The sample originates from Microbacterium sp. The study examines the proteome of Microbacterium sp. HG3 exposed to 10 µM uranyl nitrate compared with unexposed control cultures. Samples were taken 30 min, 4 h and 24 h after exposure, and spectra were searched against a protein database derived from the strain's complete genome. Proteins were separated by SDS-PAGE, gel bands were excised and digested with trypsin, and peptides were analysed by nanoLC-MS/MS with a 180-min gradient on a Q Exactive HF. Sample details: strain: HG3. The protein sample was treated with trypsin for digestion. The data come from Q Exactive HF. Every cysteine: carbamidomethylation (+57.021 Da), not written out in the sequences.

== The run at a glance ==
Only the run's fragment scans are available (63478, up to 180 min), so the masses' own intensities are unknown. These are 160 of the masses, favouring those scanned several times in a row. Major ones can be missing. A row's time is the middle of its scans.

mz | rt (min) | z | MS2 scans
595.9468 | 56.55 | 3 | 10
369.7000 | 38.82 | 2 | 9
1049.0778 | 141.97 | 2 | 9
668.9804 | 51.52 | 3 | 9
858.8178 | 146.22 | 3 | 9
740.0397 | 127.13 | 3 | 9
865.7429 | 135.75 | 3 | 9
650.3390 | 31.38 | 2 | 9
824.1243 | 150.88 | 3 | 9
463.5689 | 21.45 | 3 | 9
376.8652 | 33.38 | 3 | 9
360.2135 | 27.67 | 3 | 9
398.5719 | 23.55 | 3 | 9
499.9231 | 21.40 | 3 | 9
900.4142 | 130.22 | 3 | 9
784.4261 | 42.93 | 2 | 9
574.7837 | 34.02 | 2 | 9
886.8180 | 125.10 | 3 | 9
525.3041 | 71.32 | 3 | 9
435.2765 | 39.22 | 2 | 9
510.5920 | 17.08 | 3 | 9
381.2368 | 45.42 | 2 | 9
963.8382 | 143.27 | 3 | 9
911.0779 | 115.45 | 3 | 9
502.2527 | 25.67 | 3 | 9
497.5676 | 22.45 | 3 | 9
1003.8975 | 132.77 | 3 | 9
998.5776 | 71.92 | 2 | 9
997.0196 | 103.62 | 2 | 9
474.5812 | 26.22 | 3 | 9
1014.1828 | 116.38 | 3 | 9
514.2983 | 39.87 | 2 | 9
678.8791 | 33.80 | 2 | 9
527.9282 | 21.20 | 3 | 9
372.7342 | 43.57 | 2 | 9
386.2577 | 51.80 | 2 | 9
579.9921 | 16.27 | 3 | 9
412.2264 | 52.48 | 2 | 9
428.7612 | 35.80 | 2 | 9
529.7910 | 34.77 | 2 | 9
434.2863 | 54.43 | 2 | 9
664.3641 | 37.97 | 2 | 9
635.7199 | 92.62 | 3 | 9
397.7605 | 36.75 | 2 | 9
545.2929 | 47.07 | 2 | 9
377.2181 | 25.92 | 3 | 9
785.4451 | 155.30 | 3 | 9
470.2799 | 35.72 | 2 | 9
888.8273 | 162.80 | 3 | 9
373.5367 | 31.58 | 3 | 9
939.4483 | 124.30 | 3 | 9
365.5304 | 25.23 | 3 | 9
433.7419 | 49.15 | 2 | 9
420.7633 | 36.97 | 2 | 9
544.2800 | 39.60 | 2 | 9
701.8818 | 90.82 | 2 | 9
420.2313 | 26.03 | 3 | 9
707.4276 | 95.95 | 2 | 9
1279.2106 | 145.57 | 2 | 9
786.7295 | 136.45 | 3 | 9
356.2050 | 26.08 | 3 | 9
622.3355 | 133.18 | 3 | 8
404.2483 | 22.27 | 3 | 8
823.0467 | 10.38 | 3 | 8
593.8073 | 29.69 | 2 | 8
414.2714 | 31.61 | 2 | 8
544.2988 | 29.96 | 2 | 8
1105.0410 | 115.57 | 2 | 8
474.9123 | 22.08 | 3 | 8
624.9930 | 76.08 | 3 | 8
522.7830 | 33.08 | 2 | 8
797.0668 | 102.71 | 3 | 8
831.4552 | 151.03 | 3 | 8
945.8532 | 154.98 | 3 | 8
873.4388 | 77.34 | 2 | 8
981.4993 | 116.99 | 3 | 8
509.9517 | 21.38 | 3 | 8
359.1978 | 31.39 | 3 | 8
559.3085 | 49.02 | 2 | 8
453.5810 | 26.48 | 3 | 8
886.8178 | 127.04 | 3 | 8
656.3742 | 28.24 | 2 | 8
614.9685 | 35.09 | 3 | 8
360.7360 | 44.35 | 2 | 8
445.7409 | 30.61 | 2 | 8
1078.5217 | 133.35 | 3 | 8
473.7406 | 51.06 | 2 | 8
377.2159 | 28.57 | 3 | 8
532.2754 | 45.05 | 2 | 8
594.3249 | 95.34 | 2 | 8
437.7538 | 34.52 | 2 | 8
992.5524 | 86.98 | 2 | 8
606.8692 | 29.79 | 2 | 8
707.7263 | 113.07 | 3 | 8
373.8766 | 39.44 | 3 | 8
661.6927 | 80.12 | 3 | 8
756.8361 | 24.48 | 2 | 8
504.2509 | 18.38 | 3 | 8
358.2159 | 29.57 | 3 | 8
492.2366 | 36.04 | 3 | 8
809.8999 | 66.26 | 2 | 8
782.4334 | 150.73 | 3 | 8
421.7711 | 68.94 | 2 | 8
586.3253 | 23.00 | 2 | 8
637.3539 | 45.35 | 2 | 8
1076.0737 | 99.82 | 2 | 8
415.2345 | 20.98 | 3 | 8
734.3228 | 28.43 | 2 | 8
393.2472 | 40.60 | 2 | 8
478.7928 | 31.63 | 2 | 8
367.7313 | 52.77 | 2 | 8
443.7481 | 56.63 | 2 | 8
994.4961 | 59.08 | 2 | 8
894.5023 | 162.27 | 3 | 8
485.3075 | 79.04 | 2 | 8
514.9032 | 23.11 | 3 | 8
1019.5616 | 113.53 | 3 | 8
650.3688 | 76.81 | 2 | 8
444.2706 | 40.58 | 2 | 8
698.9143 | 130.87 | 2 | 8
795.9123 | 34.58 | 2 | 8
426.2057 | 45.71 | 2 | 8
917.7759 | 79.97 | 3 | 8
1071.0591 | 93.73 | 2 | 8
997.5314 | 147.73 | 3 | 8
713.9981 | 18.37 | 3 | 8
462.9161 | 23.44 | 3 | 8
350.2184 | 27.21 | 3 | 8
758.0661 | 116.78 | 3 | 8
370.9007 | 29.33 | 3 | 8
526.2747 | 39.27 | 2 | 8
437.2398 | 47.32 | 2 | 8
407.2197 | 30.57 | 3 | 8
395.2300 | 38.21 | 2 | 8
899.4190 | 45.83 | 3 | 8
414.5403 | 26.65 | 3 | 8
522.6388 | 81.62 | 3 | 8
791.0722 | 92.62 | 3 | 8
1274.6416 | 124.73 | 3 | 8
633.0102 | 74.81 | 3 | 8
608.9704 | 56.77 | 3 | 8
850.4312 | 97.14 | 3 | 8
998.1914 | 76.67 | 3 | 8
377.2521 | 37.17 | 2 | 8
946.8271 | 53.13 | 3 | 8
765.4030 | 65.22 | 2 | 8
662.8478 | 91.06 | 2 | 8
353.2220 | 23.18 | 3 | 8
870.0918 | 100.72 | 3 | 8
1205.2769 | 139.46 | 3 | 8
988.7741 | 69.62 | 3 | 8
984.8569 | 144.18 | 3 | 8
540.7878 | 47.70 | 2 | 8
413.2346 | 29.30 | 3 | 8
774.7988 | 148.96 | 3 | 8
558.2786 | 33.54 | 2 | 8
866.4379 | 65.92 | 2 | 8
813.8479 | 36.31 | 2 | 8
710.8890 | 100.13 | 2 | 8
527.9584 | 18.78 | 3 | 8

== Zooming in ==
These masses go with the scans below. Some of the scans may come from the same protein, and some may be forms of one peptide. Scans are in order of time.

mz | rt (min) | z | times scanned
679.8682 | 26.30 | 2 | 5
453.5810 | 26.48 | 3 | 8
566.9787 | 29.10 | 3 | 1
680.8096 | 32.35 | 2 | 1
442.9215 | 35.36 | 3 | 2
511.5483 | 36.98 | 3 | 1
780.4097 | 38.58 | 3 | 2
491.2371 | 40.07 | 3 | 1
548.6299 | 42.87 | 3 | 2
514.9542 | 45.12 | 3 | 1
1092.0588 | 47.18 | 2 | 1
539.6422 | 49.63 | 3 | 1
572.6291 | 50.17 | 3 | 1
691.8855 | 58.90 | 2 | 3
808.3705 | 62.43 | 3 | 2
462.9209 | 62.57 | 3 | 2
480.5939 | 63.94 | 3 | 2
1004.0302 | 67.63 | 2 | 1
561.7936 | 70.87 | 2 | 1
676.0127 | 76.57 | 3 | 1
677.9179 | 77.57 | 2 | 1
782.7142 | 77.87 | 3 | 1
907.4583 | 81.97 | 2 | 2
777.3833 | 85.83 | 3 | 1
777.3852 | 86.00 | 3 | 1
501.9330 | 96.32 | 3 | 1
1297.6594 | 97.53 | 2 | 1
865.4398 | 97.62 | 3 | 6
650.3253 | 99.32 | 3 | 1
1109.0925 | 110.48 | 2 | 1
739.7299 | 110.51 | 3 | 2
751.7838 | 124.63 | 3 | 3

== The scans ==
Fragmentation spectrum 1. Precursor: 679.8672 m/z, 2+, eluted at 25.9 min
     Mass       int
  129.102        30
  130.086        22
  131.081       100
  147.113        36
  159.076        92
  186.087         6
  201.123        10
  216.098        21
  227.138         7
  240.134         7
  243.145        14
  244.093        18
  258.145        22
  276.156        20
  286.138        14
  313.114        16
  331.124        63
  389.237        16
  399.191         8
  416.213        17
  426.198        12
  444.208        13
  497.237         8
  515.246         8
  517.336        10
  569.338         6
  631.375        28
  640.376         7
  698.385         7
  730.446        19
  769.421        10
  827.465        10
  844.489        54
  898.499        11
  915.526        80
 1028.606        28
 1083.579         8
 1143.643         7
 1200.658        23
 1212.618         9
Shortlist: {"SAGDLANVNKLEK": "99%"}
From: Superoxide dismutase (MLI01_15220, A0A4Y4B8U6, Microbacterium maritypicum)
Fragment matches:
- y1-H2O, 129.102
- y1-NH3, 130.086
- a2, 131.081
- y1, 147.113
- b2, 159.076
- internal AN, 186.087
- b3, 216.098
- internal NK, 243.145
- internal AGD, 244.093
- y2-H2O, 258.145
- y2, 276.156
- internal GDL, 286.138
- b4-H2O, 313.114
- b4, 331.124
- y3, 389.237
- a5, 416.213
- b5-H2O, 426.198
- b5, 444.208
- b6-H2O, 497.237
- b6, 515.246
- y4, 517.336
- y5, 631.375
- y6, 730.446
- y7-NH3, 827.465
- y7, 844.489
- y8-NH3, 898.499
- y8, 915.526
- y9, 1028.606
- b11, 1083.579
- y10, 1143.643
- y11, 1200.658
- b12, 1212.618

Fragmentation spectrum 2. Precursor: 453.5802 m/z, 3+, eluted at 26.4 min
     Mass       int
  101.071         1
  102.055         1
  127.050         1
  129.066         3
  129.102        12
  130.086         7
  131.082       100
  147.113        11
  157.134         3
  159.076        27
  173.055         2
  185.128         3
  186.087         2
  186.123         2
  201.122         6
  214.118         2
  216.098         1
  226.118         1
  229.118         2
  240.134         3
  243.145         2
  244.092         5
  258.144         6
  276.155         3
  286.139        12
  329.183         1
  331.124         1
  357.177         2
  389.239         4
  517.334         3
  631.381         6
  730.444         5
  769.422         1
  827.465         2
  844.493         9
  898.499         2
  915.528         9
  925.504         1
Same neutral mass as scan 1, in a different charge state and at about the same time. Shared peaks include that scan's y1, y2, y3, y4, y5, y6, y7 and y8.
Shortlist: {"SAGDLANVNKLEK": "99%"}
From: Superoxide dismutase (MLI01_15220, A0A4Y4B8U6, Microbacterium maritypicum)
Fragment matches:
- internal AG-CO, 101.071
- Imm-E, 102.055
- internal AG, 129.066
- y1-H2O, 129.102
- y1-NH3, 130.086
- a2, 131.082
- y1, 147.113
- internal LA-CO, 157.134
- b2, 159.076
- internal GD, 173.055
- internal LA, 185.128
- internal AN, 186.087
- internal NV-CO, 186.123
- internal DL-CO, 201.122
- internal NV, 214.118
- b3, 216.098
- internal DL, 229.118
- internal NK, 243.145
- internal AGD, 244.092
- y2-H2O, 258.144
- y2, 276.155
- internal GDL, 286.139
- b4, 331.124
- internal AGDL, 357.177
- y3, 389.239
- y4, 517.334
- y5, 631.381
- y6, 730.444
- y7-NH3, 827.465
- y7, 844.493
- y8-NH3, 898.499
- y8, 915.528

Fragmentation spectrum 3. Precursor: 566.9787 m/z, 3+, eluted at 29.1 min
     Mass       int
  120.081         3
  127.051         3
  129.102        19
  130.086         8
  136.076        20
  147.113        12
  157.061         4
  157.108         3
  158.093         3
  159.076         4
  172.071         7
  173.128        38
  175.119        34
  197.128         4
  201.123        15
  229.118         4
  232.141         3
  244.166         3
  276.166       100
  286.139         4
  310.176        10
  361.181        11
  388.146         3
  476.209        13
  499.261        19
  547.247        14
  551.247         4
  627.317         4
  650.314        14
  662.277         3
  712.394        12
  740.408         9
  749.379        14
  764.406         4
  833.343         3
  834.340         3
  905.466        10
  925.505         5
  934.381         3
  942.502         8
Shortlist: {"RLNDAGIPTTLRDTR": "90%"}
From: Probable dual-specificity RNA methyltransferase RlmN (rlmN, A0A4Y4BAH4, Microbacterium maritypicum)
Fragment matches:
- y1-H2O, 157.108
- y1-NH3, 158.093
- y1, 175.119
- y2, 276.166
- b4, 499.261
- b6, 627.317
- b13++, 712.394
- b7, 740.408
- y8-NH3, 942.502
Likely also present: KGSYDVLTGNDADADR, 3+, precursor 566.26. Ions: y3 361.181, y4 476.209, y5 547.247, b5 551.247, b6 650.314, y6 662.277, y8 833.343, y9 934.381

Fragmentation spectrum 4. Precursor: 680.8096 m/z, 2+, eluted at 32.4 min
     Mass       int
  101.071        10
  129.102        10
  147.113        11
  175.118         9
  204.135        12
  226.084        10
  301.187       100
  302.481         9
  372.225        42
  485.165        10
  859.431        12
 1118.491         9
Shortlist: {"QNSGDWDSVAPGK": "99%"}
From: ABC transporter ATP-binding protein/permease (NMQ05_16250, A0ACD4B4T5, Microbacterium maritypicum)
Fragment matches:
- a1, 101.071
- y1-H2O, 129.102
- y1, 147.113
- y2, 204.135
- b2-NH3, 226.084
- y3, 301.187
- y4, 372.225
- b5-NH3, 485.165
- y8, 859.431

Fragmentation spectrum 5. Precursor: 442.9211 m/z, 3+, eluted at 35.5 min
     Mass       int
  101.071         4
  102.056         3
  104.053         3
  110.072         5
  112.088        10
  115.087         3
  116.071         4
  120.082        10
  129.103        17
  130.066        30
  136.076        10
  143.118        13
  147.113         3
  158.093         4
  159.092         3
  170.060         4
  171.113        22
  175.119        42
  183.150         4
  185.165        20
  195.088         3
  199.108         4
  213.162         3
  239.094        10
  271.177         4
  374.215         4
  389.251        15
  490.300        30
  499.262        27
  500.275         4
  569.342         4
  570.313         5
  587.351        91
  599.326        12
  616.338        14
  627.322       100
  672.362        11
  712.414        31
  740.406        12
Compared with scan 3, the neutral mass is about 372.17 Da lighter. Shared peaks include that scan's b4, b6, b7 and y1.
Shortlist: {"RLNDAGIPTTLR": "99%"}
From: Probable dual-specificity RNA methyltransferase RlmN (rlmN, A0A4Y4BAH4, Microbacterium maritypicum)
Fragment matches:
- Imm-R-NH3, 112.088
- internal GI-CO, 143.118
- y1-NH3, 158.093
- internal GI, 171.113
- y1, 175.119
- internal PT, 199.108
- y2-NH3, 271.177
- y3, 389.251
- y4, 490.300
- b4, 499.262
- y5-H2O, 569.342
- y5, 587.351
- a6, 599.326
- b6, 627.322
- a7, 712.414
- b7, 740.406

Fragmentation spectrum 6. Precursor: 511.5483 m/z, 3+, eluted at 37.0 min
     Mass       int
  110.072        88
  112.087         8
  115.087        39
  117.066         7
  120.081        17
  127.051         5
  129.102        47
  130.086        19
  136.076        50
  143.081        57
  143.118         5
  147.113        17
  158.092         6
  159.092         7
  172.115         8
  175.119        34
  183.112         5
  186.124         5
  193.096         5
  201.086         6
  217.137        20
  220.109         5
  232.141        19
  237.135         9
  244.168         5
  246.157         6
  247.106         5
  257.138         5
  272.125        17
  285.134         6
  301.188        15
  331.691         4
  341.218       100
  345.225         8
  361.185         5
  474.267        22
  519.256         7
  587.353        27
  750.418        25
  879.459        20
Shortlist: not identified

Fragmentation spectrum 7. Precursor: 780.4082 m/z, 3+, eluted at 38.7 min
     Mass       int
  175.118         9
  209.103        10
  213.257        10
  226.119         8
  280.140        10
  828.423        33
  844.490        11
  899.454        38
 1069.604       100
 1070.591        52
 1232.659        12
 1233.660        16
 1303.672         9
Shortlist: {"RALAEATDAHAYPQTVGTPTLR": "90%"}
From: Aminotransferase (dapC, A0AAJ5V954, Microbacterium maritypicum)
Fragment matches:
- y1, 175.118
- internal AH, 209.103
- internal PQ, 226.119
- internal AHA, 280.140
- b8, 828.423
- y8, 844.490
- b9, 899.454
- y10, 1069.604
- y11, 1232.659
- y11 isotope, 1233.660

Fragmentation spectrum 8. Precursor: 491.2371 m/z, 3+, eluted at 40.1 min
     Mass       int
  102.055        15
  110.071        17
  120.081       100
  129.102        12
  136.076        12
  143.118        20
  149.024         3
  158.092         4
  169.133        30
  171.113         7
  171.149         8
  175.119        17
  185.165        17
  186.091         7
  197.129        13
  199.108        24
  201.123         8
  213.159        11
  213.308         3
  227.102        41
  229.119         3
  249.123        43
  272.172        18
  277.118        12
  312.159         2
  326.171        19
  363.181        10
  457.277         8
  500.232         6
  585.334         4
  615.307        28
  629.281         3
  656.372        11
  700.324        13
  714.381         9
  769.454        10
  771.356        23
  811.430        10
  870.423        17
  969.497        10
Shortlist: {"FEPEVVAAEHGMR": "99%"}
From: MMPL family transporter (F6W70_04080, A0AAD3X3F4, Microbacterium maritypicum)
Fragment matches:
- Imm-E, 102.055
- Imm-H, 110.071
- Imm-F, 120.081
- internal VA-CO, 143.118
- y1-NH3, 158.092
- internal VA, 171.113
- y1, 175.119
- internal EP-CO, 199.108
- internal EV-CO, 201.123
- internal EP, 227.102
- internal EV, 229.119
- a2, 249.123
- b2, 277.118
- internal PEV, 326.171
- y3, 363.181
- y5, 629.281
- y6, 700.324
- y7, 771.356
- y8, 870.423
- y9, 969.497

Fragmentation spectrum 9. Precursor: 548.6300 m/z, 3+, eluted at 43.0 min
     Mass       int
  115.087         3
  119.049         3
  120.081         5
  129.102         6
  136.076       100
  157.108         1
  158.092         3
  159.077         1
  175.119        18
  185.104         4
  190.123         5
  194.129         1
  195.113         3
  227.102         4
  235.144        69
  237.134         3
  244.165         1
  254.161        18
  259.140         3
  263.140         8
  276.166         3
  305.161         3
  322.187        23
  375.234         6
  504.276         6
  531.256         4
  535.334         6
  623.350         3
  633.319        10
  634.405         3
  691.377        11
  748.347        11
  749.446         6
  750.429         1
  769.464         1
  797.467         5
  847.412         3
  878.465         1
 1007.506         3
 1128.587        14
Shortlist: {"YVPRPLAVDEEVTR": "99%"}
Fragment matches:
- Imm-Y, 136.076
- y1-H2O, 157.108
- y1-NH3, 158.092
- y1, 175.119
- a2, 235.144
- internal PR, 254.161
- y2-NH3, 259.140
- b2, 263.140
- y2, 276.166
- y3, 375.234
- y4, 504.276
- internal PRPLA, 535.334
- y5, 633.319
- internal PRPLAV, 634.405
- y12++, 691.377
- y6, 748.347
- b7, 797.467
- y7, 847.412
- y10, 1128.587

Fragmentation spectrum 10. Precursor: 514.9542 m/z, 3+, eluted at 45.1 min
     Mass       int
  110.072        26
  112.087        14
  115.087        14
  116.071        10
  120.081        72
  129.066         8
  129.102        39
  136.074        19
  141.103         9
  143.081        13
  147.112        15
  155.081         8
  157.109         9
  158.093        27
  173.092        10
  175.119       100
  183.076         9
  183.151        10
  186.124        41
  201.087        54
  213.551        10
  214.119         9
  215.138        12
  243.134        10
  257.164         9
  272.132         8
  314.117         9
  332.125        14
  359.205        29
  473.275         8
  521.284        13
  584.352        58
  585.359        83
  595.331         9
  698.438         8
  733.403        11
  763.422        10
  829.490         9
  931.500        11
Shortlist: {"RDALRPALEAAGFR": "90%"}
From: Aminotransferase (dapC, A0AAJ5V954, Microbacterium maritypicum)
Fragment matches:
- Imm-R-NH3, 112.087
- Imm-F, 120.081
- y1-H2O, 157.109
- y1-NH3, 158.093
- y1, 175.119
- b2, 272.132
- y5, 521.284
- b5-NH3, 595.331
- y9, 931.500

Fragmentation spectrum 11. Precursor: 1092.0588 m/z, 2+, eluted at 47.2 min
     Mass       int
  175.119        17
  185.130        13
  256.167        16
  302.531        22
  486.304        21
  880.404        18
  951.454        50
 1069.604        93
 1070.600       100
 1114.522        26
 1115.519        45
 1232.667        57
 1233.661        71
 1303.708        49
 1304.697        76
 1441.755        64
Against scan 7, this peptide measures about 156.10 Da lighter. Shared peaks include scan 7's y1, y10 and y11.
Shortlist: {"ALAEATDAHAYPQTVGTPTLR": "90%"}
From: Aminotransferase (dapC, A0AAJ5V954, Microbacterium maritypicum)
Fragment matches:
- y1, 175.119
- b2, 185.130
- b3, 256.167
- y4, 486.304
- b10, 951.454
- y10, 1069.604
- y10 isotope, 1070.600
- b11, 1114.522
- y11, 1232.667
- y11 isotope, 1233.661
- y12, 1303.708

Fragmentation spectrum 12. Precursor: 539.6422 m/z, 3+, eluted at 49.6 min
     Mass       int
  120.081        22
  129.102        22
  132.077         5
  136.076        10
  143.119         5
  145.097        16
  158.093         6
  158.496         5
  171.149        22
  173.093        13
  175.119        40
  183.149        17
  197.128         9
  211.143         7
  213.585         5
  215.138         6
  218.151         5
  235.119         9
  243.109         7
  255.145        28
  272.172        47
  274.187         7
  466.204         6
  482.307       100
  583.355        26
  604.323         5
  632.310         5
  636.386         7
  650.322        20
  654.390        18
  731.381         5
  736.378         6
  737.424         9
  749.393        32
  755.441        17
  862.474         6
Shortlist: {"GSSPHALVLTATPIPR": "99%"}
From: Probable DNA 3'-5' helicase RecG (PWF71_09090, A0AAJ5SGT8, Microbacterium maritypicum)
Fragment matches:
- internal TA-CO, 145.097
- y1-NH3, 158.093
- internal TA, 173.093
- y1, 175.119
- internal PI-CO, 183.149
- internal LT-H2O, 197.128
- internal PI, 211.143
- internal LT, 215.138
- internal PH, 235.119
- y2-NH3, 255.145
- y2, 272.172
- b5, 466.204
- y4, 482.307
- y5, 583.355
- b7-H2O, 632.310
- y6-H2O, 636.386
- b7, 650.322
- y6, 654.390
- b8-H2O, 731.381
- y7-H2O, 737.424
- b8, 749.393
- y7, 755.441
- b9, 862.474

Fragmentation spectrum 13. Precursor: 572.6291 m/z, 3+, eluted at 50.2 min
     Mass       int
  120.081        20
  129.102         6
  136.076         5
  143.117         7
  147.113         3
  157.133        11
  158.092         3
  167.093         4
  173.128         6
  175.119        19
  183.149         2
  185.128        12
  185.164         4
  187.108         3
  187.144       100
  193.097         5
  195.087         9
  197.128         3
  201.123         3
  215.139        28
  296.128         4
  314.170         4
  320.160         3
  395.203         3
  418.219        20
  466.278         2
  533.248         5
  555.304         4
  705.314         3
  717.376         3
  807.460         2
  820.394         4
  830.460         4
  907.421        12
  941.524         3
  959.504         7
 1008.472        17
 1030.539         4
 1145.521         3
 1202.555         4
Shortlist: {"TLVSIGHTSSTVDGWR": "99%"}
Fragment matches:
- y1-NH3, 158.092
- internal GH-CO, 167.093
- internal SI-CO, 173.128
- y1, 175.119
- internal VS, 187.108
- a2, 187.144
- internal GH, 195.087
- b2-H2O, 197.128
- internal SI, 201.123
- b2, 215.139
- internal SIGH, 395.203
- y3, 418.219
- y4, 533.248
- y7, 820.394
- y8, 907.421
- y9, 1008.472
- y11, 1202.555

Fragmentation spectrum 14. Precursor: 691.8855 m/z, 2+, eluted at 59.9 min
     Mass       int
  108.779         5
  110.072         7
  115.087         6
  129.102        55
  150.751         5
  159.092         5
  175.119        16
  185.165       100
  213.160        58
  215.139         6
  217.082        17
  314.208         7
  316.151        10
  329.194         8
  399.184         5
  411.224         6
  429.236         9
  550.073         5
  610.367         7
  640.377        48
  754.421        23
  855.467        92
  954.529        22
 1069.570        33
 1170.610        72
Shortlist: {"VLTDVTNPLTGPR": "99%"}
From: Glycerate kinase (F6W70_01965, A0AAD3ZYP9, Microbacterium maritypicum)
Fragment matches:
- y1, 175.119
- a2, 185.165
- b2, 213.160
- internal LT, 215.139
- internal TD, 217.082
- b3, 314.208
- internal TDV, 316.151
- y3, 329.194
- b4-H2O, 411.224
- b4, 429.236
- y6, 640.377
- y7, 754.421
- y8, 855.467
- y9, 954.529
- y10, 1069.570
- y11, 1170.610

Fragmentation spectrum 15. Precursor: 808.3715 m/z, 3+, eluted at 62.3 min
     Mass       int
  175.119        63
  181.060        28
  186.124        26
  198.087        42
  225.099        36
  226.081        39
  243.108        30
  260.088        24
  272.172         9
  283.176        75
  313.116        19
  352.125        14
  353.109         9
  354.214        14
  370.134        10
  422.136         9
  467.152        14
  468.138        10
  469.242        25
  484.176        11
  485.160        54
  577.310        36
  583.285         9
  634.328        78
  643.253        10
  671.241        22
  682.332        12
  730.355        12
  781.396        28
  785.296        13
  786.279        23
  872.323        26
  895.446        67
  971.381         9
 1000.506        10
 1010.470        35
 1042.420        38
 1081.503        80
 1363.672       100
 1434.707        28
Shortlist: {"QNSGDWDSVAPGKADNFGPSFAR": "90%"}
From: ABC transporter ATP-binding protein/permease (NMQ05_16250, A0ACD4B4T5, Microbacterium maritypicum)
Fragment matches:
- y1, 175.119
- internal GK, 186.124
- b2-H2O, 225.099
- b2-NH3, 226.081
- b2, 243.108
- internal SGD, 260.088
- internal PGK, 283.176
- b3-NH3, 313.116
- internal APGK, 354.214
- b4-NH3, 370.134
- internal PGKAD, 469.242
- b5-H2O, 484.176
- b5-NH3, 485.160
- y5, 577.310
- internal PGKADN, 583.285
- y6, 634.328
- b6-NH3, 671.241
- y13++, 682.332
- y7, 781.396
- b8-H2O, 872.323
- y8, 895.446
- b9-H2O, 971.381
- y9, 1010.470
- b10-H2O, 1042.420
- y10, 1081.503
- y13, 1363.672
- y14, 1434.707

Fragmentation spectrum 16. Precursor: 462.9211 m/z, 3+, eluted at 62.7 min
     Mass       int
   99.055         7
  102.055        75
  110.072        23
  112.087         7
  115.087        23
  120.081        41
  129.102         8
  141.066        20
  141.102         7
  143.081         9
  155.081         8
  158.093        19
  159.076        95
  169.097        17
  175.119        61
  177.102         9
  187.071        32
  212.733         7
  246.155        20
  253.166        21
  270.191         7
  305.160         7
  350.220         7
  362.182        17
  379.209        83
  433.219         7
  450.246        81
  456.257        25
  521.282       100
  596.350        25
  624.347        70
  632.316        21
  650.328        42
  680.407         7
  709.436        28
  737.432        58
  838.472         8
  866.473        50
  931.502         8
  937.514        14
Compared with scan 10, the neutral mass is about 156.10 Da lighter. Recurring here: that scan's y1, y5 and y9.
Shortlist: {"DALRPALEAAGFR": "99%"}
From: Aminotransferase (dapC, A0AAJ5V954, Microbacterium maritypicum)
Fragment matches:
- Imm-E, 102.055
- Imm-R-NH3, 112.087
- internal AA-CO, 115.087
- Imm-F, 120.081
- internal PA-CO, 141.102
- internal AA, 143.081
- y1-NH3, 158.093
- a2, 159.076
- internal PA, 169.097
- y1, 175.119
- b2, 187.071
- internal LR, 270.191
- y2-NH3, 305.160
- y3-NH3, 362.182
- y3, 379.209
- y4-NH3, 433.219
- y4, 450.246
- b4, 456.257
- y5, 521.282
- a6, 596.350
- b6, 624.347
- y6-H2O, 632.316
- y6, 650.328
- a7, 709.436
- b7, 737.432
- b8, 866.473
- y9, 931.502
- b9, 937.514

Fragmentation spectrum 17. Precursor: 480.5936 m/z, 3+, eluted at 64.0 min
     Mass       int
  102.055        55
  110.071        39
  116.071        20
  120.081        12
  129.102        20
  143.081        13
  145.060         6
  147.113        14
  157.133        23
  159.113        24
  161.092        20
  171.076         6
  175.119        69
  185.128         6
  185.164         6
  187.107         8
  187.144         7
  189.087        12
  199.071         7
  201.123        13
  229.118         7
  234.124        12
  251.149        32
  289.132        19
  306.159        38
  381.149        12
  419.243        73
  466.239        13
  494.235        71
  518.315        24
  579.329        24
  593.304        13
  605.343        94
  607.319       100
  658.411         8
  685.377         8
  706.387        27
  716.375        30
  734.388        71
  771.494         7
Shortlist: {"LHDGALVESVLMR": "99%"}
From: Probable dual-specificity RNA methyltransferase RlmN (rlmN, A0A4Y4BAH4, Microbacterium maritypicum)
Fragment matches:
- Imm-E, 102.055
- Imm-H, 110.071
- internal AL-CO, 157.133
- internal SV-CO, 159.113
- y1, 175.119
- internal AL, 185.128
- internal SV, 187.107
- internal VE-CO, 201.123
- internal VE, 229.118
- b2, 251.149
- y2-NH3, 289.132
- y2, 306.159
- internal HDGA, 381.149
- y3, 419.243
- a5, 466.239
- b5, 494.235
- y4, 518.315
- y5, 605.343
- b6, 607.319
- b7, 706.387
- y6-H2O, 716.375
- y6, 734.388

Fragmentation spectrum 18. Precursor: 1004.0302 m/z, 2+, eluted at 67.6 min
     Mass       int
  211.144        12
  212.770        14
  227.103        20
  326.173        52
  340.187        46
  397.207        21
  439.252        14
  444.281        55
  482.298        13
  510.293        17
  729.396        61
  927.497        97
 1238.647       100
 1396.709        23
Shortlist: {"LPEVATGTPVDPTPGMPTVK": "90%"}
From: Peptidyl-prolyl cis-trans isomerase (PWF71_09945, A0AAJ5SH46, Microbacterium maritypicum)
Fragment matches:
- b2, 211.144
- internal PE, 227.103
- internal PEV, 326.173
- b3, 340.187
- internal PEVA, 397.207
- b4, 439.252
- y4, 444.281
- a5, 482.298
- b5, 510.293
- y7, 729.396
- y9, 927.497
- y12, 1238.647
- y14, 1396.709

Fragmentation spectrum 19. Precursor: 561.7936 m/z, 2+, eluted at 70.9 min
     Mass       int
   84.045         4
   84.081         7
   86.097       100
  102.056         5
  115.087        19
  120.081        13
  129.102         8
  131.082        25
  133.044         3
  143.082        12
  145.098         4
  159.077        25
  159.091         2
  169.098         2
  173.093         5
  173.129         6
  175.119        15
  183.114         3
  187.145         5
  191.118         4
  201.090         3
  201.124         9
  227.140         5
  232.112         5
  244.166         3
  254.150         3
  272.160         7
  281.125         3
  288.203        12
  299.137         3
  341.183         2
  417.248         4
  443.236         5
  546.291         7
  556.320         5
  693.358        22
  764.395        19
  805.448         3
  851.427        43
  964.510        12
Shortlist: {"SALSAFEELR": "99%"}
Fragment matches:
- Imm-E-H2O, 84.045
- Imm-L/I, 86.097
- Imm-E, 102.056
- Imm-F, 120.081
- a2, 131.082
- b2, 159.077
- internal LS-CO, 173.129
- y1, 175.119
- internal LS-H2O, 183.114
- internal LS, 201.124
- a3, 244.166
- b3-H2O, 254.150
- b3, 272.160
- y2, 288.203
- b4-H2O, 341.183
- y3, 417.248
- y4, 546.291
- y5, 693.358
- y6, 764.395
- y7, 851.427
- y8, 964.510

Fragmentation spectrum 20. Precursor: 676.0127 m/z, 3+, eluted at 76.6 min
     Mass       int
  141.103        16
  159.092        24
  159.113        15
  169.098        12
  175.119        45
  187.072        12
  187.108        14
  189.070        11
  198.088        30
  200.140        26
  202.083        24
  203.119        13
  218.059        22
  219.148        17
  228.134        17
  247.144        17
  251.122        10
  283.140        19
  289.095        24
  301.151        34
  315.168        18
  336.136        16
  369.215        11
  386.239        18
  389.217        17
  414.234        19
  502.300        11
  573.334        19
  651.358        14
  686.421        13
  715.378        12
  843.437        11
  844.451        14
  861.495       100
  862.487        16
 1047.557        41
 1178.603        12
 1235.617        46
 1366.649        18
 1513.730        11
Shortlist: {"VSNIVFMGMGEPLANYKR": "99%"}
From: Probable dual-specificity RNA methyltransferase RlmN (rlmN, A0A4Y4BAH4, Microbacterium maritypicum)
Fragment matches:
- a2, 159.113
- b2-H2O, 169.098
- y1, 175.119
- internal GE, 187.072
- b2, 187.108
- internal MG, 189.070
- internal NI-CO, 200.140
- internal SN, 202.083
- internal VF-CO, 219.148
- internal NI, 228.134
- internal VF, 247.144
- b3-H2O, 283.140
- b3, 301.151
- internal SNI, 315.168
- internal FMG, 336.136
- a4, 386.239
- b4, 414.234
- y5, 651.358
- y7, 861.495
- y9, 1047.557
- y10, 1178.603
- y11, 1235.617
- y12, 1366.649
- y13, 1513.730
Likely also present: GCAVSMPYKEDVIALVDR, 3+, precursor 675.00. Ions: b2 218.059, b3 289.095, y3 389.217, y4 502.300, y5 573.334, y6 686.421

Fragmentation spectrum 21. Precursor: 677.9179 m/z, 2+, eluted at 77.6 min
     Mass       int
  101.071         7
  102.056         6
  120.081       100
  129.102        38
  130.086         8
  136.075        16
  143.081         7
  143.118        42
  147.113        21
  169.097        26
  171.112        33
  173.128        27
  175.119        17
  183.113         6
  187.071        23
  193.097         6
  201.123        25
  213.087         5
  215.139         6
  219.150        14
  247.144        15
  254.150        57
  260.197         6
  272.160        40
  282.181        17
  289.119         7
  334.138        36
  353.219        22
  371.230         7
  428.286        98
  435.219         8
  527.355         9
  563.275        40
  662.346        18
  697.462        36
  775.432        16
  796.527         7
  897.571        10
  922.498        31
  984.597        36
Shortlist: {"GITVSTVGLVPAIK": "99%"}
From: Probable dual-specificity RNA methyltransferase RlmN (rlmN, A0A4Y4BAH4, Microbacterium maritypicum)
Fragment matches:
- y1-H2O, 129.102
- y1-NH3, 130.086
- a2, 143.118
- y1, 147.113
- internal PA, 169.097
- b2, 171.112
- internal TV-CO, 173.128
- internal TV-H2O, 183.113
- internal TV, 201.123
- internal IT, 215.139
- b3-H2O, 254.150
- y2, 260.197
- b3, 272.160
- internal PAI, 282.181
- b4-H2O, 353.219
- b4, 371.230
- y4, 428.286
- y5, 527.355
- y7, 697.462
- y8, 796.527
- y9, 897.571
- y10, 984.597
Likely also present: GEFVFLVGASGSGK, 2+, precursor 677.85. Ions: b2 187.071, b3 334.138, y5 435.219, y7 563.275, y8 662.346, y9 775.432, y10 922.498

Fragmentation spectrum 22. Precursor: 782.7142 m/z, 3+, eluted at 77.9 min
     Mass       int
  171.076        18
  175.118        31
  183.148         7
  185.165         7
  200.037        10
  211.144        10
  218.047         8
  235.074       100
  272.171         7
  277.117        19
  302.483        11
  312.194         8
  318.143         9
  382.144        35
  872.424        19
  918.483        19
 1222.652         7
Shortlist: {"SM[Oxidation]FEPITPGGFRVPNTNFYR": "60%", "another sequence or form": "40%"}
Fragment matches:
- b2-CH4SO, 171.076
- y1, 175.118
- internal PI-CO, 183.148
- internal PI, 211.144
- b2, 235.074
- internal FE, 277.117
- internal PIT, 312.194
- b3-CH4SO, 318.143
- b3, 382.144
- y16++, 918.483

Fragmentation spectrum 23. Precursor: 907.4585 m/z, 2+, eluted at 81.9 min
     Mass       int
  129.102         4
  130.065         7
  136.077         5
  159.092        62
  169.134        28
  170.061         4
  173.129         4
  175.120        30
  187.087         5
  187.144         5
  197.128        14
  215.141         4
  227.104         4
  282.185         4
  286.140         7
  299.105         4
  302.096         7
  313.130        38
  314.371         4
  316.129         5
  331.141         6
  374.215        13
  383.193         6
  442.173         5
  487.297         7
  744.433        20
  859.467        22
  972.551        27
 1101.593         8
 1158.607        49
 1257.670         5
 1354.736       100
Shortlist: {"GSWEPVGELDASVIAQR": "99%"}
Fragment matches:
- Imm-W, 159.092
- internal PV-CO, 169.134
- y1, 175.120
- internal PV, 197.128
- internal EP, 227.104
- internal VGE, 286.140
- b3-H2O, 313.130
- internal WE, 316.129
- b3, 331.141
- y3, 374.215
- internal EPVG, 383.193
- b4-H2O, 442.173
- y4, 487.297
- y7, 744.433
- y8, 859.467
- y9, 972.551
- y10, 1101.593
- y11, 1158.607
- y12, 1257.670
- y13, 1354.736

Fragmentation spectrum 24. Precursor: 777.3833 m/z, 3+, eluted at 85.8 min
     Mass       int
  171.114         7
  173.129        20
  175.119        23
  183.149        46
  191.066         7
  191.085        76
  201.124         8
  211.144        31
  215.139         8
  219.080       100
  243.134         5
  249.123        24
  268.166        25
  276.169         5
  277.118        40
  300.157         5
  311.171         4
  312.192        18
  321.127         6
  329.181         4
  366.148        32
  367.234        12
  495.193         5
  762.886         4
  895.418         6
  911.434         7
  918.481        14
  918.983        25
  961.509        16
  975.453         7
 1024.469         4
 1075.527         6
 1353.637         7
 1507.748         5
Shortlist: {"SMFEPITPGGFRVPNTNFYR": "90%"}
Fragment matches:
- y1, 175.119
- internal PI-CO, 183.149
- a2, 191.085
- internal PI, 211.144
- internal IT, 215.139
- b2, 219.080
- internal FE-CO, 249.123
- internal FE, 277.118
- internal VPN, 311.171
- internal PIT, 312.192
- b3, 366.148
- b4, 495.193
- y13++, 762.886
- y7, 911.434
- y16++, 918.481
- y16++ isotope, 918.983
- y13-NH3, 1507.748

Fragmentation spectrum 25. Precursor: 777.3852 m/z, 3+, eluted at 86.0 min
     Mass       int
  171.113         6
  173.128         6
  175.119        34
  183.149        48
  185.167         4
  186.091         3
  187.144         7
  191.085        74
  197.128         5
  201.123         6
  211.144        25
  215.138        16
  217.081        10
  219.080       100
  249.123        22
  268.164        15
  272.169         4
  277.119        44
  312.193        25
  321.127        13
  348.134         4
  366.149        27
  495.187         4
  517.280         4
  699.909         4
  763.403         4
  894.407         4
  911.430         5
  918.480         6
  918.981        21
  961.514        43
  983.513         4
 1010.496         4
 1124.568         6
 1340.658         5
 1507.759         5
Same precursor as scan 24 and at about the same time. Recurring here: scan 24's b2, b3, b4, y1, y7 and y16++.
Shortlist: {"SMFEPITPGGFRVPNTNFYR": "90%"}
Fragment matches:
- y1, 175.119
- internal PI-CO, 183.149
- internal IT-CO, 187.144
- a2, 191.085
- internal VP, 197.128
- internal PI, 211.144
- internal IT, 215.138
- b2, 219.080
- internal FE-CO, 249.123
- internal FE, 277.119
- internal PIT, 312.193
- b3-H2O, 348.134
- b3, 366.149
- b4, 495.187
- y7-NH3, 894.407
- y7, 911.430
- y16++, 918.480
- y8, 1010.496
- y13-NH3, 1507.759

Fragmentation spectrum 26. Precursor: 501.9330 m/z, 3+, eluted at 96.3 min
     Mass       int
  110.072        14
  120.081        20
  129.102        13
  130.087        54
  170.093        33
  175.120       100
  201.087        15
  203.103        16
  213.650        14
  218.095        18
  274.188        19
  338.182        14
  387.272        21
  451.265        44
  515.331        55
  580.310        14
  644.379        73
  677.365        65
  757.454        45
Shortlist: {"NMSTAEIIEQIVR": "99%"}
From: Probable dual-specificity RNA methyltransferase RlmN (rlmN, A0A4Y4BAH4, Microbacterium maritypicum)
Fragment matches:
- y1, 175.120
- internal AE, 201.087
- a2, 218.095
- y2, 274.188
- y3, 387.272
- y4, 515.331
- y5, 644.379
- y6, 757.454

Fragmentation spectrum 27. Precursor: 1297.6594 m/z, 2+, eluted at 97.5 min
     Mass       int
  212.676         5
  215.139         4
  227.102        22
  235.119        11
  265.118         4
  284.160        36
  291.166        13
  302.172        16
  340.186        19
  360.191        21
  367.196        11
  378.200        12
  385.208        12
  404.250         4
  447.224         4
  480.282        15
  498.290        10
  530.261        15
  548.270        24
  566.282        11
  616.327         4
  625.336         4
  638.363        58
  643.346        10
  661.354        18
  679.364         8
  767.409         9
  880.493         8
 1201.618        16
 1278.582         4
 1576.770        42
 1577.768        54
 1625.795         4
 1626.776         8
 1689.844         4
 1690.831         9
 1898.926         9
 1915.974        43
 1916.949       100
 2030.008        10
Shortlist: {"STLYTLPELPYDYSALEPHISGK": "99%"}
From: Superoxide dismutase (MLI01_15220, A0A4Y4B8U6, Microbacterium maritypicum)
Fragment matches:
- internal TL, 215.139
- internal PE, 227.102
- internal PH, 235.119
- internal YT, 265.118
- b3-H2O, 284.160
- y3, 291.166
- b3, 302.172
- internal LPE, 340.186
- internal TLY-H2O, 360.191
- internal TLY, 378.200
- y4, 404.250
- b4-H2O, 447.224
- b5-H2O, 548.270
- b5, 566.282
- y6, 638.363
- b6-H2O, 661.354
- b6, 679.364
- y7, 767.409
- y8, 880.493
- y11, 1201.618
- y14, 1576.770
- y14 isotope, 1577.768
- b14-H2O, 1625.795
- y15, 1689.844
- y17-NH3, 1898.926
- y17, 1915.974

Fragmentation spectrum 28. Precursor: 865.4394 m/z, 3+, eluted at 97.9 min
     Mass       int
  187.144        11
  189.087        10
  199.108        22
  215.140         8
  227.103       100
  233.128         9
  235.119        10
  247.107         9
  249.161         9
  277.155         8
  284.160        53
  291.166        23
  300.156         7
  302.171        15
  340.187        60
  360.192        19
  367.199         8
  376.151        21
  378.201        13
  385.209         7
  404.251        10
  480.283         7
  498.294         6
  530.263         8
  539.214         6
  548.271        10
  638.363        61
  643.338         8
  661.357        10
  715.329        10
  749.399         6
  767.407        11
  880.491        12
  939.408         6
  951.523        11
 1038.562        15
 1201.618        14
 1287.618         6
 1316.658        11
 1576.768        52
The same neutral mass as scan 27, at another charge and at about the same time. Recurring here: scan 27's b3, y3, y4, y6, y7, y8, y11 and y14.
Shortlist: {"STLYTLPELPYDYSALEPHISGK": "99%"}
From: Superoxide dismutase (MLI01_15220, A0A4Y4B8U6, Microbacterium maritypicum)
Fragment matches:
- internal TL-CO, 187.144
- b2, 189.087
- internal PE-CO, 199.108
- internal TL, 215.140
- internal PE, 227.103
- internal PH, 235.119
- internal LY-CO, 249.161
- internal LY, 277.155
- b3-H2O, 284.160
- y3, 291.166
- b3, 302.171
- internal LPE, 340.187
- internal TLY-H2O, 360.192
- internal PYD, 376.151
- internal TLY, 378.201
- y4, 404.251
- internal PYDY, 539.214
- b5-H2O, 548.271
- y6, 638.363
- b6-H2O, 661.357
- internal PELPYD, 715.329
- y7-H2O, 749.399
- y7, 767.407
- y8, 880.491
- y9, 951.523
- y10, 1038.562
- y11, 1201.618
- y12, 1316.658
- y14, 1576.768

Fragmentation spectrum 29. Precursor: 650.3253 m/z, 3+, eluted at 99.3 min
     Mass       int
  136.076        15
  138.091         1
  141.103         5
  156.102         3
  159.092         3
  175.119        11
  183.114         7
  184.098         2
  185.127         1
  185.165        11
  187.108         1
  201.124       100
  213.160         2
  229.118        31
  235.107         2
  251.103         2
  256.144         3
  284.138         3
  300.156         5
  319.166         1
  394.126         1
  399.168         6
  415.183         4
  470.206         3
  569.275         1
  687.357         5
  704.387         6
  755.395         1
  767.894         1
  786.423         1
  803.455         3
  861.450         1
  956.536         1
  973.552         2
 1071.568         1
Shortlist: {"DLADYPWDAVVPFRER": "90%"}
From: Aminotransferase (dapC, A0AAJ5V954, Microbacterium maritypicum)
Fragment matches:
- Imm-Y, 136.076
- Imm-W, 159.092
- y1, 175.119
- internal LA, 185.127
- a2, 201.124
- b2, 229.118
- internal PW-CO, 256.144
- internal PW, 284.138
- b3, 300.156
- internal PWD, 399.168
- b4, 415.183
- internal PWDA, 470.206
- internal PWDAV, 569.275
- y5-NH3, 687.357
- y5, 704.387
- y12++, 767.894
- y6-NH3, 786.423
- y6, 803.455
- y8-NH3, 956.536
- y8, 973.552
- y9-NH3, 1071.568

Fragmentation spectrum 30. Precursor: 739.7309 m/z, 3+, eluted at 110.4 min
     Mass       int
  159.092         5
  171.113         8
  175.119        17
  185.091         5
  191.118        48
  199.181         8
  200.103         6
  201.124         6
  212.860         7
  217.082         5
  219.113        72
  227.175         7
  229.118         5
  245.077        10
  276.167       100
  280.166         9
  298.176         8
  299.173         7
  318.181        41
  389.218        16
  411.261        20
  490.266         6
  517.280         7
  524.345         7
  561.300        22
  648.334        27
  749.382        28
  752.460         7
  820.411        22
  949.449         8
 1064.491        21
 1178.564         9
Shortlist: {"AFVAQPSILILDEATSAVDTR": "99%"}
From: ABC transporter ATP-binding protein/permease (NMQ05_16250, A0ACD4B4T5, Microbacterium maritypicum)
Fragment matches:
- internal VA, 171.113
- y1, 175.119
- internal PS, 185.091
- a2, 191.118
- internal IL-CO, 199.181
- internal AQ, 200.103
- internal SI, 201.124
- internal DT, 217.082
- b2, 219.113
- internal IL, 227.175
- internal LD, 229.118
- internal DE, 245.077
- y2, 276.167
- internal PSI-H2O, 280.166
- internal PSI, 298.176
- internal VAQ, 299.173
- b3, 318.181
- b4, 389.218
- internal PSIL, 411.261
- y4, 490.266
- b5, 517.280
- internal PSILI, 524.345
- y5, 561.300
- y6, 648.334
- y7, 749.382
- y8, 820.411
- y9, 949.449
- y10, 1064.491

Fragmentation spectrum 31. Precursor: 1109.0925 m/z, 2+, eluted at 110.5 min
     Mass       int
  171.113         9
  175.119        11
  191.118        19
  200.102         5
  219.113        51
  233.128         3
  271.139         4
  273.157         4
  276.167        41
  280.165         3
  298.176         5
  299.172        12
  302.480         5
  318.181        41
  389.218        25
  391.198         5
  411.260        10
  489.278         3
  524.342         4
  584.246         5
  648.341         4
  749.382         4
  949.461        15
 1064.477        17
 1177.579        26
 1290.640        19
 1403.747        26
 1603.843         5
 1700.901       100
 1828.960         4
Same neutral mass as scan 30, at another charge and at about the same time. Recurring here: scan 30's b3, b4, y1, y2, y6, y7, y9 and y10.
Shortlist: {"AFVAQPSILILDEATSAVDTR": "99%"}
From: ABC transporter ATP-binding protein/permease (NMQ05_16250, A0ACD4B4T5, Microbacterium maritypicum)
Fragment matches:
- internal VA, 171.113
- y1, 175.119
- a2, 191.118
- internal AQ, 200.102
- b2, 219.113
- y2, 276.167
- internal PSI-H2O, 280.165
- internal PSI, 298.176
- internal VAQ, 299.172
- b3, 318.181
- b4, 389.218
- y3, 391.198
- internal PSIL, 411.260
- internal PSILI, 524.342
- y6, 648.341
- y7, 749.382
- y9, 949.461
- y10, 1064.477
- y11, 1177.579
- y12, 1290.640
- y13, 1403.747
- y15, 1603.843
- y16, 1700.901
- y17, 1828.960

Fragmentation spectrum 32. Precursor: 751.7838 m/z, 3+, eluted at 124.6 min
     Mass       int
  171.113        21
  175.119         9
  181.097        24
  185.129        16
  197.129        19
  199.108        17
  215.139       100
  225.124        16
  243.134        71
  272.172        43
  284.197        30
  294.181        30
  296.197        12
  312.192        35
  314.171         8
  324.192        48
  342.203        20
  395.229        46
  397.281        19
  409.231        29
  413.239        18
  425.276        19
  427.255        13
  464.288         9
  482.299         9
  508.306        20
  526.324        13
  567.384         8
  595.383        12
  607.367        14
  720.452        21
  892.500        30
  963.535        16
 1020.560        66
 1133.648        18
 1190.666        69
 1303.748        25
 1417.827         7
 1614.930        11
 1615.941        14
Shortlist: {"ELVALLPTLLGLGAGDIVVHPR": "99%"}
From: Aminotransferase (dapC, A0AAJ5V954, Microbacterium maritypicum)
Fragment matches:
- internal VA, 171.113
- y1, 175.119
- internal PT-H2O, 181.097
- internal AL, 185.129
- internal PT, 199.108
- a2, 215.139
- b2-H2O, 225.124
- b2, 243.134
- y2, 272.172
- internal LVA, 284.197
- internal LPT-H2O, 294.181
- internal LPT, 312.192
- b3-H2O, 324.192
- b3, 342.203
- b4-H2O, 395.229
- internal LVAL, 397.281
- y3, 409.231
- b4, 413.239
- internal LLPT, 425.276
- internal DIVV, 427.255
- internal PTLLG, 482.299
- b5, 526.324
- internal PTLLGL, 595.383
- y5, 607.367
- y6, 720.452
- y8, 892.500
- y9, 963.535
- y10, 1020.560
- y11, 1133.648
- y12, 1190.666
- y13, 1303.748
- y16, 1614.930
- y16 isotope, 1615.941

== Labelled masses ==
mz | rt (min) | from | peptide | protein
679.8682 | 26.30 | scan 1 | SAGDLANVNKLEK | Superoxide dismutase (A0A4Y4B8U6)
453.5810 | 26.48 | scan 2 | SAGDLANVNKLEK | Superoxide dismutase (A0A4Y4B8U6)
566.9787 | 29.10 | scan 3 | RLNDAGIPTTLRDTR | rlmN
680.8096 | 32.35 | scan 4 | QNSGDWDSVAPGK | ABC transporter ATP-binding protein/permease (A0ACD4B4T5)
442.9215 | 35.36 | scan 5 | RLNDAGIPTTLR | rlmN
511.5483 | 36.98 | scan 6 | unlabelled | -
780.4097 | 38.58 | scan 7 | RALAEATDAHAYPQTVGTPTLR | dapC
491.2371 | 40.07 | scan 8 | FEPEVVAAEHGMR | MMPL family transporter (A0AAD3X3F4)
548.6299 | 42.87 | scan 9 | YVPRPLAVDEEVTR | -
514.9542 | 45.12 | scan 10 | RDALRPALEAAGFR | dapC
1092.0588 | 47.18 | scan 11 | ALAEATDAHAYPQTVGTPTLR | dapC
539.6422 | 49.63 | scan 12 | GSSPHALVLTATPIPR | Probable DNA 3'-5' helicase RecG (A0AAJ5SGT8)
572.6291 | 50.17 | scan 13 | TLVSIGHTSSTVDGWR | -
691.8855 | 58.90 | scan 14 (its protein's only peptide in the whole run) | VLTDVTNPLTGPR | Glycerate kinase (A0AAD3ZYP9) (rests on one peptide)
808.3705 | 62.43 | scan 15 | QNSGDWDSVAPGKADNFGPSFAR | ABC transporter ATP-binding protein/permease (A0ACD4B4T5)
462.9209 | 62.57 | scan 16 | DALRPALEAAGFR | dapC
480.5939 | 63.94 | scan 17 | LHDGALVESVLMR | rlmN
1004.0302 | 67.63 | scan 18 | LPEVATGTPVDPTPGMPTVK | Peptidyl-prolyl cis-trans isomerase (A0AAJ5SH46)
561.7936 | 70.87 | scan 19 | SALSAFEELR | -
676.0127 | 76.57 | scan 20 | VSNIVFMGMGEPLANYKR | rlmN
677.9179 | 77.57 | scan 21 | GITVSTVGLVPAIK | rlmN
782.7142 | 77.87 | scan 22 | SM[Oxidation]FEPITPGGFRVPNTNFYR (uncertain) | -
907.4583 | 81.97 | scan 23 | GSWEPVGELDASVIAQR | -
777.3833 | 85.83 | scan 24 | SMFEPITPGGFRVPNTNFYR | -
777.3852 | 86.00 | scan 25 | SMFEPITPGGFRVPNTNFYR | -
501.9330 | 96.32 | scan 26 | NMSTAEIIEQIVR | rlmN
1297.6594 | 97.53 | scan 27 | STLYTLPELPYDYSALEPHISGK | Superoxide dismutase (A0A4Y4B8U6)
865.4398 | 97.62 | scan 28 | STLYTLPELPYDYSALEPHISGK | Superoxide dismutase (A0A4Y4B8U6)
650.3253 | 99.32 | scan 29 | DLADYPWDAVVPFRER | dapC
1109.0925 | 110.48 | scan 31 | AFVAQPSILILDEATSAVDTR | ABC transporter ATP-binding protein/permease (A0ACD4B4T5)
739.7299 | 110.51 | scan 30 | AFVAQPSILILDEATSAVDTR | ABC transporter ATP-binding protein/permease (A0ACD4B4T5)
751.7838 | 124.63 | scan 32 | ELVALLPTLLGLGAGDIVVHPR | dapC

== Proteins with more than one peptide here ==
- Scans 1, 2, 27 and 28: 2 peptides of Superoxide dismutase (MLI01_15220, A0A4Y4B8U6, Microbacterium maritypicum). These scans cover residues 2-24 and 53-65 of its 209 residues.
- Scans 3, 5, 17, 20, 21 and 26: 6 peptides of Probable dual-specificity RNA methyltransferase RlmN (rlmN, A0A4Y4BAH4, Microbacterium maritypicum). These scans cover residues 149-161, 193-205, 228-245, 267-280 and 394-408 of its 433 residues.
- Scans 4, 15, 30 and 31: 3 peptides of ABC transporter ATP-binding protein/permease (NMQ05_16250, A0ACD4B4T5, Microbacterium maritypicum). These scans cover residues 43-65 and 596-616 of its 753 residues.
- Scans 7, 10, 11, 16, 29 and 32: 6 peptides of Aminotransferase (dapC, A0AAJ5V954, Microbacterium maritypicum). These scans cover residues 5-20, 46-67, 96-117 and 288-301 of its 374 residues.